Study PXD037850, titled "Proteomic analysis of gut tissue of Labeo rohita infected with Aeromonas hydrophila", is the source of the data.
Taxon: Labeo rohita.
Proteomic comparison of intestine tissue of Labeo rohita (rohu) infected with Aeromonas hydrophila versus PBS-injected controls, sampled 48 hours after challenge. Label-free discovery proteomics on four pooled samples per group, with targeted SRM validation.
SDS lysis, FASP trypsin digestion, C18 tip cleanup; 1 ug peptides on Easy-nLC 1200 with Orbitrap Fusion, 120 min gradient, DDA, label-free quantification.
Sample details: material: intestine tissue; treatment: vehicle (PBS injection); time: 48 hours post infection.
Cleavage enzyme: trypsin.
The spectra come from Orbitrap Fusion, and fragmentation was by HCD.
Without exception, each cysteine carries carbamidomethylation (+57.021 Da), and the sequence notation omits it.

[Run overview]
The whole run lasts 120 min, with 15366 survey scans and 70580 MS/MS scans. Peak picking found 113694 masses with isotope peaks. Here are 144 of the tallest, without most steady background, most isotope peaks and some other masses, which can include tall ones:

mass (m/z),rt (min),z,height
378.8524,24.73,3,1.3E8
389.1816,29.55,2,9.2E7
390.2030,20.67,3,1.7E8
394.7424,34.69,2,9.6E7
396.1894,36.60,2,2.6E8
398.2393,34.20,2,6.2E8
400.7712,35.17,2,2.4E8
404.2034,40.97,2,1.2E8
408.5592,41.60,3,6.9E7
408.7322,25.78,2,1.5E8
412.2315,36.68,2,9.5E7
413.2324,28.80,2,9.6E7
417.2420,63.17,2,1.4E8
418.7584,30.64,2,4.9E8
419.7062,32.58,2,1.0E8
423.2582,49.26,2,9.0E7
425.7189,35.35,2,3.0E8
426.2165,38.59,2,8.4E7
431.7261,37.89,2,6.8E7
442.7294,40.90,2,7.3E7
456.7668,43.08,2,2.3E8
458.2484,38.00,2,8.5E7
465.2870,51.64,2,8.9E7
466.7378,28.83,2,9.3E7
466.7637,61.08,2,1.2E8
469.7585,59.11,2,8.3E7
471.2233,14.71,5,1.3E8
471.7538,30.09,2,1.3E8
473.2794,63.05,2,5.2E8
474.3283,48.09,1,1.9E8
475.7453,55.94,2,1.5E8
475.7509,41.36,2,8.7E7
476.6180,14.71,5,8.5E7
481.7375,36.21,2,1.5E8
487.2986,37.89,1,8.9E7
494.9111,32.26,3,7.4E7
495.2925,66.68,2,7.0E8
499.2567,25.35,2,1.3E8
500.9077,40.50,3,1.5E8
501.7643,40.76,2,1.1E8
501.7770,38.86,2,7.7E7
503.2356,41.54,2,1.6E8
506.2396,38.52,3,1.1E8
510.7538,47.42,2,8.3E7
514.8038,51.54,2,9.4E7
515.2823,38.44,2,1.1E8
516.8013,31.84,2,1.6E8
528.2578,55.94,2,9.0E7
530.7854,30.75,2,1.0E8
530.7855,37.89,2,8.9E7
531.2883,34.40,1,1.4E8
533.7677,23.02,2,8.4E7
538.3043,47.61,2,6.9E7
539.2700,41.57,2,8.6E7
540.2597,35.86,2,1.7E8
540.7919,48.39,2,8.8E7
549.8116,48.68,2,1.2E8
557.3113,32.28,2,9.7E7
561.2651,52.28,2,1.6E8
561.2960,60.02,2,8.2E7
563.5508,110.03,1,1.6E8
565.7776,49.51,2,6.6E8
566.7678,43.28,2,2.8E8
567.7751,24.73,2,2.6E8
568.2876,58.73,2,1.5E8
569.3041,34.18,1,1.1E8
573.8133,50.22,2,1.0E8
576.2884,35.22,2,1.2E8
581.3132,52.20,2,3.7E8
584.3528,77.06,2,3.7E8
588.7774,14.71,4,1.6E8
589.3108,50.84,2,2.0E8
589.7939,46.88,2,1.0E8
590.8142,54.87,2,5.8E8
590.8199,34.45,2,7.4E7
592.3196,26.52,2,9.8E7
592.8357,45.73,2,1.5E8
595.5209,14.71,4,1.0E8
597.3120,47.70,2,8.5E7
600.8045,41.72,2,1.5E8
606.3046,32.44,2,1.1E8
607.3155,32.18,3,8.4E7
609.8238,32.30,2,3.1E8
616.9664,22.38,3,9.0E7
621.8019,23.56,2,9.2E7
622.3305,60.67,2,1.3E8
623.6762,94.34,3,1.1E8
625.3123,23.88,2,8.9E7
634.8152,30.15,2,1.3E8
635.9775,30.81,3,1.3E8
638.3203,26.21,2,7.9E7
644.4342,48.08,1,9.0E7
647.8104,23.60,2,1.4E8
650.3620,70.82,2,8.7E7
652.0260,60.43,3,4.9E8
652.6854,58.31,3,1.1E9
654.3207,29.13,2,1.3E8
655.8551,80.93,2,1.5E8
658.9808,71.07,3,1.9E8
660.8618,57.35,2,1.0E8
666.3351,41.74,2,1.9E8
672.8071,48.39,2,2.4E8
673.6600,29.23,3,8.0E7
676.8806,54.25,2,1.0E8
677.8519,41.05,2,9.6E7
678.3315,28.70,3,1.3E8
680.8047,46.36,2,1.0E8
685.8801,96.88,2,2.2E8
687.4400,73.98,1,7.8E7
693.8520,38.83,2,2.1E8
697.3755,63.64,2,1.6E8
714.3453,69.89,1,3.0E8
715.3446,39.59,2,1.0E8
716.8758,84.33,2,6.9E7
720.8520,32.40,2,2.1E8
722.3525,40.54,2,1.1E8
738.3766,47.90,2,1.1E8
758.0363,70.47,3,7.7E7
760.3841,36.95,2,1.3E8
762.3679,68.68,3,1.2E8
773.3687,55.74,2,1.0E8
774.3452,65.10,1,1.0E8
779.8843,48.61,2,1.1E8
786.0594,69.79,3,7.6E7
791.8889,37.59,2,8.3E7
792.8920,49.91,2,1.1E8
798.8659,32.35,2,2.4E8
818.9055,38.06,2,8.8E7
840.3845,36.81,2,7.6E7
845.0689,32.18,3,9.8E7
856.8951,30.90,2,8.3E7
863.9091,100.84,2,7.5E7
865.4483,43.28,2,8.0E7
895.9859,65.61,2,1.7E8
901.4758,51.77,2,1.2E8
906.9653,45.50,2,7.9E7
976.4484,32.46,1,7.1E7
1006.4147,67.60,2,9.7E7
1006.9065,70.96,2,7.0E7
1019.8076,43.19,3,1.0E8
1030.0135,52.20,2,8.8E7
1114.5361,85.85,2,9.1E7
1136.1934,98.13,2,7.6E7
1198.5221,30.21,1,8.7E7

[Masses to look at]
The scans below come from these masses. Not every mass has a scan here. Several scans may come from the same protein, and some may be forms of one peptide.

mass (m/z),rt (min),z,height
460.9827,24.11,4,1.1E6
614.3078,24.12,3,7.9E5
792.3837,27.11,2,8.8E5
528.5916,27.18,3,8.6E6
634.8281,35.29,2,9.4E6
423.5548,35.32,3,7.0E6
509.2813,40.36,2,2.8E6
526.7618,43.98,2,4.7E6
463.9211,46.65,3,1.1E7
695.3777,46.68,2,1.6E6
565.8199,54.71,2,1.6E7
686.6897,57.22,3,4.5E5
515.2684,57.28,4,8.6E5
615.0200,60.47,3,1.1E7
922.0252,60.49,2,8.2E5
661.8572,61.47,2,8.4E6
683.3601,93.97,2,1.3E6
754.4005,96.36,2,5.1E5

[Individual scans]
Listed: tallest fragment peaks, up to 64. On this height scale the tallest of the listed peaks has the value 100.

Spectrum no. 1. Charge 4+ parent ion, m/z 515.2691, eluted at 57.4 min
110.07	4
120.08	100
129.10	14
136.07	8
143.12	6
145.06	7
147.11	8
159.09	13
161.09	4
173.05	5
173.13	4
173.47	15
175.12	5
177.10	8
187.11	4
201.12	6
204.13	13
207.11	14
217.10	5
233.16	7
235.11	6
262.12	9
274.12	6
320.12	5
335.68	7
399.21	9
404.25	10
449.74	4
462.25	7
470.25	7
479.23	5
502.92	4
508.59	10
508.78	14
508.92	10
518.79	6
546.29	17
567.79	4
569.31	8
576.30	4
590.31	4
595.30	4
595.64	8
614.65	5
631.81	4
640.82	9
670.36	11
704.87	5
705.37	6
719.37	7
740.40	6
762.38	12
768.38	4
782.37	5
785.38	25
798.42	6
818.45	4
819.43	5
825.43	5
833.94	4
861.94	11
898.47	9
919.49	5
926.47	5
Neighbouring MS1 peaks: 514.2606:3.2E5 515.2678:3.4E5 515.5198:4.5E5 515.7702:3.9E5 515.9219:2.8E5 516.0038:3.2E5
Proposed peptide: FSTGASRPGIWIDTGIHSR
Chance of being right: 0.90
Interpreted peaks:
imm. H	110.07
imm. F	120.08
imm. W	159.09
y1	175.12
a2	207.11
b2-H2O	217.10
b2	235.11
y6²⁺	335.68
y3	399.21
y8²⁺	449.74
y5	569.31
y10-H2O²⁺	590.31
y6	670.36
y7	785.38
y16²⁺	861.94
y8	898.47

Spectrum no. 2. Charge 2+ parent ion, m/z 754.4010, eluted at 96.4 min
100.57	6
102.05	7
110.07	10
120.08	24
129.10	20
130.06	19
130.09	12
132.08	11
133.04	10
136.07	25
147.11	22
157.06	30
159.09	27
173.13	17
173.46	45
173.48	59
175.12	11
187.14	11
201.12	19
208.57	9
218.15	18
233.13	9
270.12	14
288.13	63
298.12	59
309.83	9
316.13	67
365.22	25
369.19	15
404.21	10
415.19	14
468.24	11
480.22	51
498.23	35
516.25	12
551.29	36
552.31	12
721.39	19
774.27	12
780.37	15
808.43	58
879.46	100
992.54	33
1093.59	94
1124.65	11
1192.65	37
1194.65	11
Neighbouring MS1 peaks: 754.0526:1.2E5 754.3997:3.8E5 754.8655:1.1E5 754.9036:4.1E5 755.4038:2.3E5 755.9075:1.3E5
Proposed peptide: EWVTLASGIWFAK
Chance of being right: 0.99
Interpreted peaks:
a1	102.05
imm. F	120.08
y1-H2O	129.10
y1-NH3	130.09
y1	147.11
imm. W	159.09
y2-NH3	201.12
y2	218.15
a2	288.13
b2-H2O	298.12
b2	316.13
y3	365.22
b3	415.19
b4-H2O	498.23
y4	551.29
y6	721.39
y7	808.43
y8	879.46
y9	992.54
y10	1093.59
y11	1192.65

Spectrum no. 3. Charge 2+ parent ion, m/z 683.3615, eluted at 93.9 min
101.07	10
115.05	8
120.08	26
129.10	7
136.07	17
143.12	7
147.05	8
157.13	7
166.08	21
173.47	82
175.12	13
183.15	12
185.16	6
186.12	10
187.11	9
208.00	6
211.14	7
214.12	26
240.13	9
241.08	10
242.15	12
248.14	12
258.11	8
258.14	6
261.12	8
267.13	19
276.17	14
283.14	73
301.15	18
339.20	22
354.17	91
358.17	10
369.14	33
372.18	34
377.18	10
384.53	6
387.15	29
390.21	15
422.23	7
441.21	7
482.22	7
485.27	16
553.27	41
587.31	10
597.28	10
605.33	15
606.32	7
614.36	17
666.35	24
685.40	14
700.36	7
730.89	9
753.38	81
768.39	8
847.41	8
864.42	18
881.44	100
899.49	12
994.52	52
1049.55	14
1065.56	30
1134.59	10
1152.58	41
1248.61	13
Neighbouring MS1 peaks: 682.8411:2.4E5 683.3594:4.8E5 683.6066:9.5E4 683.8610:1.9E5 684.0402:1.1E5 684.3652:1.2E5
Proposed peptide: [+43.0058]-AVSALQSLYNTR
Chance of being right: 0.90
Interpreted peaks:
imm. Q	101.07
b1	115.05
imm. Y	136.07
y1	175.12
a2	186.12
int(VS)	187.11
b2	214.12
int(VSA-H2O)	240.13
int(LQ)	242.15
int(VSA)	258.14
y2	276.17
b3-H2O	283.14
b3	301.15
b4-H2O	354.17
b4	372.18
y3	390.21
b5	485.27
y4	553.27
y5	666.35
y6	753.38
y7-NH3	864.42
y7	881.44
y8	994.52
y9	1065.56
y10-H2O	1134.59
y10	1152.58

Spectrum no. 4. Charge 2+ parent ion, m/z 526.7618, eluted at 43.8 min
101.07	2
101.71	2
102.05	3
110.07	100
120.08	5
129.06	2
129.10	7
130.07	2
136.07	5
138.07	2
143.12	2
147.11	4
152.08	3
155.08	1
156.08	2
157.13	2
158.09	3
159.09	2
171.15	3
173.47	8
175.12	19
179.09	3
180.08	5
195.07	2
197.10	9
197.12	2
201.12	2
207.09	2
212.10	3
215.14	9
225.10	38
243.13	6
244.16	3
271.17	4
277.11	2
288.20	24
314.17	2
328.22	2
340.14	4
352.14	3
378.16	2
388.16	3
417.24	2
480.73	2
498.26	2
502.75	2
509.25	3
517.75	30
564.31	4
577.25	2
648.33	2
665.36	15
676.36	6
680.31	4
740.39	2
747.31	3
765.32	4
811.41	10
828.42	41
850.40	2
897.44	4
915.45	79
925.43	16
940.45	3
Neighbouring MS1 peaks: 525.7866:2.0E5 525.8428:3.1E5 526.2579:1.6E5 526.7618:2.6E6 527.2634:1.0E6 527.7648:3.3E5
Proposed peptide: HSYTFELR
Chance of being right: 0.99
Interpreted peaks:
imm. E	102.05
imm. H	110.07
imm. F	120.08
imm. Y	136.07
y1-NH3	158.09
y1	175.12
a2	197.10
b2-H2O	207.09
int(EL-CO)	215.14
b2	225.10
int(EL)	243.13
y2-NH3	271.17
int(FE)	277.11
y2	288.20
int(TFE)	378.16
b3	388.16
y3	417.24
precursor-H2O²⁺	517.75
y4	564.31
y5-NH3	648.33
y5	665.36
b6-H2O	747.31
b6	765.32
y6	828.42
y7-H2O	897.44
y7	915.45

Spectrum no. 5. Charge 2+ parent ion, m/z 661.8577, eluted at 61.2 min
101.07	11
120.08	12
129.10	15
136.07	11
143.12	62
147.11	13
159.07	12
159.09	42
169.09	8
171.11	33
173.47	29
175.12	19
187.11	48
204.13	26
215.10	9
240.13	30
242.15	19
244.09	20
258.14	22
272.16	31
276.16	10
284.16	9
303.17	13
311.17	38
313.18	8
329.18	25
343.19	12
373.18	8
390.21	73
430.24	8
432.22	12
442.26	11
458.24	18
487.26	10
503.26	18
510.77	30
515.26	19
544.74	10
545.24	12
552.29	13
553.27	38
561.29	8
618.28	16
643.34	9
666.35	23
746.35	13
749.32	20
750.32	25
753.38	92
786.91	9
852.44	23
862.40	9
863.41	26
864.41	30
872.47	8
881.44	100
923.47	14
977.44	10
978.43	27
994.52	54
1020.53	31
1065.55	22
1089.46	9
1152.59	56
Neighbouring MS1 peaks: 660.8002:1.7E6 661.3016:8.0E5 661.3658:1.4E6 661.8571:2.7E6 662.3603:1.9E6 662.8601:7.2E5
Compared with scan 3, the neutral mass is about 43.01 Da lighter. The peaks in common include that scan's y3, y4, y5, y6, y7, y8, y9 and y10. Shifted by that mass: scan 3's b2 to 171.11, b3 to 258.14, b4 to 329.18, b5 to 442.26.
Proposed peptide: AVSALQSLYNTR
Chance of being right: 0.99
Interpreted peaks:
imm. Q	101.07
imm. Y	136.07
a2	143.12
int(SA)	159.07
int(VS-H2O)	169.09
b2	171.11
y1	175.12
int(VS)	187.11
b3-H2O	240.13
int(LQ)	242.15
b3	258.14
int(SAL)	272.16
y2	276.16
b4-H2O	311.17
int(ALQ)	313.18
b4	329.18
y3-NH3	373.18
y3	390.21
y7-H2O²⁺	432.22
b5	442.26
y4	553.27
y5	666.35
y6	753.38
y7-NH3	864.41
y7	881.44
y8	994.52
y9	1065.55
y10	1152.59

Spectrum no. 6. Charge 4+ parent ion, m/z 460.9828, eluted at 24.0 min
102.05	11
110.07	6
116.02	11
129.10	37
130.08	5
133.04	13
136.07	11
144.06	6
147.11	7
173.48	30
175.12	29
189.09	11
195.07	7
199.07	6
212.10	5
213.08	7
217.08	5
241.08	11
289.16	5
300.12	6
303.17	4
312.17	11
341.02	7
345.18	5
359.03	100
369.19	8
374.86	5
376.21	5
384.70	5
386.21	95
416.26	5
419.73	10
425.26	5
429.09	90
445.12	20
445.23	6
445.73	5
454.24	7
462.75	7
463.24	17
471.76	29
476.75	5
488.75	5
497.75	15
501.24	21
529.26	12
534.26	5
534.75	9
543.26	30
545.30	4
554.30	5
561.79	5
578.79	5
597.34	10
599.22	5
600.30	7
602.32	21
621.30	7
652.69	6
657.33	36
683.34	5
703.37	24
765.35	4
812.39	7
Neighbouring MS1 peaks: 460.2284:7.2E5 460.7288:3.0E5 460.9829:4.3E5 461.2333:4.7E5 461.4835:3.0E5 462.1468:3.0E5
Proposed peptide: TRKPNPGSSCVGVDPNR
Chance of being right: 0.99
Interpreted peaks:
imm. C(cam)	133.04
y1	175.12
y2	289.16
y3-NH3	369.19
b7²⁺	376.21
y3	386.21
b8²⁺	419.73
b9-H2O²⁺	454.24
b9²⁺	463.24
y4	501.24
b10-H2O²⁺	534.26
b10²⁺	543.26
b5	597.34
y5	600.30
b12²⁺	621.30
y6	657.33

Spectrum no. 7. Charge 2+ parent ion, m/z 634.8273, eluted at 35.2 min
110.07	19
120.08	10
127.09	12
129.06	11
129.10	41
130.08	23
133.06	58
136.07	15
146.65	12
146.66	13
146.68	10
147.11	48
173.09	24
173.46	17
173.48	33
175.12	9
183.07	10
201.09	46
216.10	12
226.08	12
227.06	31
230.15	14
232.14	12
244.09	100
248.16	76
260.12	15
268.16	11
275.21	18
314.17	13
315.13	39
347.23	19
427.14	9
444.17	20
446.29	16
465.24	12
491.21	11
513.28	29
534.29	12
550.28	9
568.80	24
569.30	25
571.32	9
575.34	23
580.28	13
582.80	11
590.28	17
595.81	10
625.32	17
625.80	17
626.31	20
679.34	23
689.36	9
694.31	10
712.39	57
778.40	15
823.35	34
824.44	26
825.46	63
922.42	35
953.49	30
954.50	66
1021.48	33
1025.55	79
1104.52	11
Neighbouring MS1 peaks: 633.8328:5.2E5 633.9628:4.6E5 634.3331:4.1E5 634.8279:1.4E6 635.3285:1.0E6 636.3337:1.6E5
Proposed peptide: DQAELHEVVTK
Chance of being right: 0.99
Interpreted peaks:
imm. H	110.07
y1-H2O	129.10
y1-NH3	130.08
y1	147.11
int(AE-CO)	173.09
int(AE-H2O)	183.07
int(AE)	201.09
a2	216.10
b2-H2O	226.08
b2-NH3	227.06
y2-H2O	230.15
b2	244.09
y2	248.16
int(AEL)	314.17
b3	315.13
y3	347.23
b4-NH3	427.14
b4	444.17
y4	446.29
int(HEVV)	465.24
y9²⁺	513.28
y10-NH3²⁺	568.80
y10-NH3²⁺ isotope	569.30
y5	575.34
precursor-NH3²⁺	626.31
b6	694.31
y6	712.39
b7	823.35
b8	922.42
b9	1021.48
y9	1025.55
b10-H2O	1104.52

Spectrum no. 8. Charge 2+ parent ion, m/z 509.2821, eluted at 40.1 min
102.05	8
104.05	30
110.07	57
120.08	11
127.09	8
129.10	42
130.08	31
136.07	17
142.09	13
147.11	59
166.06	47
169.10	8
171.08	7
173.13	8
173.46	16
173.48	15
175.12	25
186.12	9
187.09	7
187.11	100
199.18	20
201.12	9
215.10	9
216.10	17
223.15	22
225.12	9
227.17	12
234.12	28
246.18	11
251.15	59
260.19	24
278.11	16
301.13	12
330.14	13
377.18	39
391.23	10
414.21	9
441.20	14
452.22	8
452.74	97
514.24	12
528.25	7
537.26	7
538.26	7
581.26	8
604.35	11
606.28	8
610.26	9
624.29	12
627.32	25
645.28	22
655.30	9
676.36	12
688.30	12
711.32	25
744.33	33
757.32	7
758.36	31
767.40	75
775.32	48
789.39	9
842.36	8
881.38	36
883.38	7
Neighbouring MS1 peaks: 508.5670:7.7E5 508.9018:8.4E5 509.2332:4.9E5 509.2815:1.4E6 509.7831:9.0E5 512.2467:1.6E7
Proposed peptide: IHYNVMIK
Chance of being right: 0.99
Interpreted peaks:
imm. M	104.05
imm. H	110.07
y1-H2O	129.10
y1-NH3	130.08
imm. Y	136.07
y1	147.11
a2	223.15
b2	251.15
y2	260.19
int(YN)	278.11
int(HY)	301.13
int(YNV)	377.18
y3	391.23
b3	414.21
y7²⁺	452.74
int(HYNV)	514.24
b4	528.25
y5	604.35
b5	627.32
b6	758.36
y6	767.40
Further peaks fit a co-eluting peptide: DVTNNVHYENYR/3 at m/z 508.57, with y1 175.12, b2 215.10, y3 452.22, y4 581.26, y5 744.33, y6 881.38

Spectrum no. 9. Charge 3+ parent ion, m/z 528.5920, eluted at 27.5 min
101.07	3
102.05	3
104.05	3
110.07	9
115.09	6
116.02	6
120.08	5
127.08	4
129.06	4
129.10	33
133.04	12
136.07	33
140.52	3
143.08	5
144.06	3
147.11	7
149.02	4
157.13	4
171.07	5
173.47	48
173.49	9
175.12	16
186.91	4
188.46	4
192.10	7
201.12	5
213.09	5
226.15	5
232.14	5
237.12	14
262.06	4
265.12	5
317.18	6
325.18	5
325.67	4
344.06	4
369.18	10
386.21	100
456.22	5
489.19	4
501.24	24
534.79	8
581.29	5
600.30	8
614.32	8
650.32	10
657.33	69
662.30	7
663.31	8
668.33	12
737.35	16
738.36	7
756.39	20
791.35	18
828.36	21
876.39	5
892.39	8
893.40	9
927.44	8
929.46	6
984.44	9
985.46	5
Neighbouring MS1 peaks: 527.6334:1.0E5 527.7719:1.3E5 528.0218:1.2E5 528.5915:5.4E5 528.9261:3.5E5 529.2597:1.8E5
Relative to scan 6, the neutral mass is about 257.15 Da lighter. Recurring here: that scan's y1, y3, y4, y5 and y6.
Proposed peptide: KPNPGSSCVGVDPNR
Chance of being right: 0.99
Interpreted peaks:
imm. C(cam)	133.04
y1	175.12
int(DP)	213.09
b2	226.15
y3-NH3	369.18
y3	386.21
y4	501.24
b6	581.29
y5	600.30
b7-H2O	650.32
y6	657.33
b7	668.33
y7	756.39
b8	828.36
b10	984.44

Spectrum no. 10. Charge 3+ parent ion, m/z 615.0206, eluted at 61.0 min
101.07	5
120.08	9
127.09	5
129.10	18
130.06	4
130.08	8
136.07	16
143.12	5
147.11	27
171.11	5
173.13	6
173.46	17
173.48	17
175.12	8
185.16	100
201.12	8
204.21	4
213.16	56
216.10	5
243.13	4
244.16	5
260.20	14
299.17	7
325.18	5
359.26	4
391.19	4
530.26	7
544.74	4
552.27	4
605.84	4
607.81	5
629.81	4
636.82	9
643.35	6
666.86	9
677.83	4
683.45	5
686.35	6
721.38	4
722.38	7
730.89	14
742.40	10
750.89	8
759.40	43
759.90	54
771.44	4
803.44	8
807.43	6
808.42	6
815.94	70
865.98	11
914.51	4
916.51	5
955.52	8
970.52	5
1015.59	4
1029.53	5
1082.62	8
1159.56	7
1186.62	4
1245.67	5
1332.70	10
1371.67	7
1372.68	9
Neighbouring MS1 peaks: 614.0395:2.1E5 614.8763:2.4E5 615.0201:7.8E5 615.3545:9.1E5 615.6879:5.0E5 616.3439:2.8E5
Proposed peptide: IVIGQSYENRPLNVLK
Chance of being right: 0.99
Interpreted peaks:
imm. Q	101.07
y1-H2O	129.10
y1-NH3	130.08
imm. Y	136.07
int(IG-CO)	143.12
y1	147.11
int(IG)	171.11
a2	185.16
b2	213.16
int(QS)	216.10
y2	260.20
int(IGQ)	299.17
int(PLN)	325.18
y3	359.26
y11²⁺	666.86
y6	683.45
y12-NH3²⁺	722.38
y12²⁺	730.89
y13-NH3²⁺	750.89
y13²⁺	759.40
y13²⁺ isotope	759.90
y14-NH3²⁺	807.43
y14²⁺	815.94
y9	1082.62
y10	1245.67
y11	1332.70

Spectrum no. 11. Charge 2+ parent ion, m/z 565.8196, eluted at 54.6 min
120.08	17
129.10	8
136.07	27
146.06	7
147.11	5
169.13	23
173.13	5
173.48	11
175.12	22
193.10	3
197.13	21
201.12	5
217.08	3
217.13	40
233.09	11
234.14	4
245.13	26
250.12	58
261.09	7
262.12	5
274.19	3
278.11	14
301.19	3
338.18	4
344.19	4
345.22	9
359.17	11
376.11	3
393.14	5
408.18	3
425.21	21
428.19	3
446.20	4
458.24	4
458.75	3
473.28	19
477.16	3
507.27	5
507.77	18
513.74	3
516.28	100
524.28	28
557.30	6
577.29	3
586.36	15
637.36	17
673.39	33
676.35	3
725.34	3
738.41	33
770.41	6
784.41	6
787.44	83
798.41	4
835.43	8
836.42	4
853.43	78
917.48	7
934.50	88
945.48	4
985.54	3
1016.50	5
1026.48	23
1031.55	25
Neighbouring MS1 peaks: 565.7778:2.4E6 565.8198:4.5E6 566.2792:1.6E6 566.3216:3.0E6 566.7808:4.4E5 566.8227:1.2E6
Proposed peptide: VPFNSLQAVR
Chance of being right: 0.99
Interpreted peaks:
imm. F	120.08
a2	169.13
int(SL-CO)	173.13
y1	175.12
b2	197.13
int(SL)	201.12
int(PF-CO)	217.13
int(PF)	245.13
int(FN)	262.12
y2	274.19
b3	344.19
y3	345.22
int(PFN)	359.17
int(PFNS)	446.20
b4	458.24
y8-H2O²⁺	458.75
y4	473.28
y9-NH3²⁺	507.77
y9²⁺	516.28
precursor-NH3²⁺	557.30
y5	586.36
y6	673.39
y7-NH3	770.41
y7	787.44
y8-NH3	917.48
y8	934.50
y9	1031.55
Further peaks fit a co-eluting peptide: NYDTLVSYR/2 at m/z 565.78, with b2 278.11, y2 338.18, b3 393.14, y3 425.21, y4 524.28, y5 637.36, y6 738.41, y7 853.43, y8 1016.50

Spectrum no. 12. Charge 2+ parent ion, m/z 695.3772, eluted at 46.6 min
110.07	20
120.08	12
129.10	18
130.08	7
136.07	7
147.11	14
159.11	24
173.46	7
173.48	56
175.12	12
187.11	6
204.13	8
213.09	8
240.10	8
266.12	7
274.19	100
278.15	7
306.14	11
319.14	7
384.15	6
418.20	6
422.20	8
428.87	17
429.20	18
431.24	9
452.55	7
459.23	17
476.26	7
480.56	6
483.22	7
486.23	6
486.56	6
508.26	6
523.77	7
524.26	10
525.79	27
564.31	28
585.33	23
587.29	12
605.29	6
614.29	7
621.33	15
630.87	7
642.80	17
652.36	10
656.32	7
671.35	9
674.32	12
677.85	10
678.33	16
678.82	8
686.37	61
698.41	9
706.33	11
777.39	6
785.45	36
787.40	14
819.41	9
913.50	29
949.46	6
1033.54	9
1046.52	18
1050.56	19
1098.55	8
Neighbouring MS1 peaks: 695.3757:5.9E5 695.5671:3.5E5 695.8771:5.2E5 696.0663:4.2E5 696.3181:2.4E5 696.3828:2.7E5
Proposed peptide: EPIHQSLPVDVR
Chance of being right: 0.99
Interpreted peaks:
imm. H	110.07
y1	175.12
int(HQ)	266.12
y2	274.19
b4-H2O	459.23
y9²⁺	525.79
y5	585.33
b5-H2O	587.29
b6-H2O	674.32
precursor-H2O²⁺	686.37
y6	698.41
y7	785.45
b7-H2O	787.40
y8	913.50
y9-NH3	1033.54
y9	1050.56
b10-H2O	1098.55

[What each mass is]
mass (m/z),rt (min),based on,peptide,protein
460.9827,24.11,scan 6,TRKPNPGSSCVGVDPNR,Carboxypeptidase A1 (A0A498NX28)
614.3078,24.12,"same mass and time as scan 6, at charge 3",TRKPNPGSSCVGVDPNR,Carboxypeptidase A1 (A0A498NX28)
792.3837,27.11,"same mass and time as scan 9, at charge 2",KPNPGSSCVGVDPNR,Carboxypeptidase A1 (A0A498NX28)
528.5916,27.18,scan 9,KPNPGSSCVGVDPNR,Carboxypeptidase A1 (A0A498NX28)
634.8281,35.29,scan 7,DQAELHEVVTK,Carboxypeptidase A1 (A0A498NX28)
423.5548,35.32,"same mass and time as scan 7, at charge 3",DQAELHEVVTK,Carboxypeptidase A1 (A0A498NX28)
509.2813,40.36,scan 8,IHYNVMIK,Carboxypeptidase A1 (A0A498NX28)
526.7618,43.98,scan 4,HSYTFELR,Carboxypeptidase A1 (A0A498NX28)
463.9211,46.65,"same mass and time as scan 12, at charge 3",EPIHQSLPVDVR,Carboxypeptidase A1 (A0A498NX28)
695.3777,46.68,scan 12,EPIHQSLPVDVR,Carboxypeptidase A1 (A0A498NX28)
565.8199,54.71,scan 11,VPFNSLQAVR,Carboxypeptidase A1 (A0A498NX28)
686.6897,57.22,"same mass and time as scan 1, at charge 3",FSTGASRPGIWIDTGIHSR,Carboxypeptidase A1 (A0A498NX28)
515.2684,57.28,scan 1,FSTGASRPGIWIDTGIHSR,Carboxypeptidase A1 (A0A498NX28)
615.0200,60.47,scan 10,IVIGQSYENRPLNVLK,Carboxypeptidase A1 (A0A498NX28)
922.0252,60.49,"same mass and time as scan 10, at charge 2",IVIGQSYENRPLNVLK,Carboxypeptidase A1 (A0A498NX28)
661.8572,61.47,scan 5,AVSALQSLYNTR,Carboxypeptidase A1 (A0A498NX28)
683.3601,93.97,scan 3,[+43.0058]-AVSALQSLYNTR,Carboxypeptidase A1 (A0A498NX28)
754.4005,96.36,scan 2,EWVTLASGIWFAK,Carboxypeptidase A1 (A0A498NX28)

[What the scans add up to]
- Scans 1, 2, 3, 4, 5, 6, 7, 8, 9, 10, 11 and 12: 11 peptides of Carboxypeptidase A1 (ROHU_007429, A0A498NX28). These scans cover residues 55-76, 84-91, 113-160, 205-221, 291-313 and 341-348 of its 385 residues.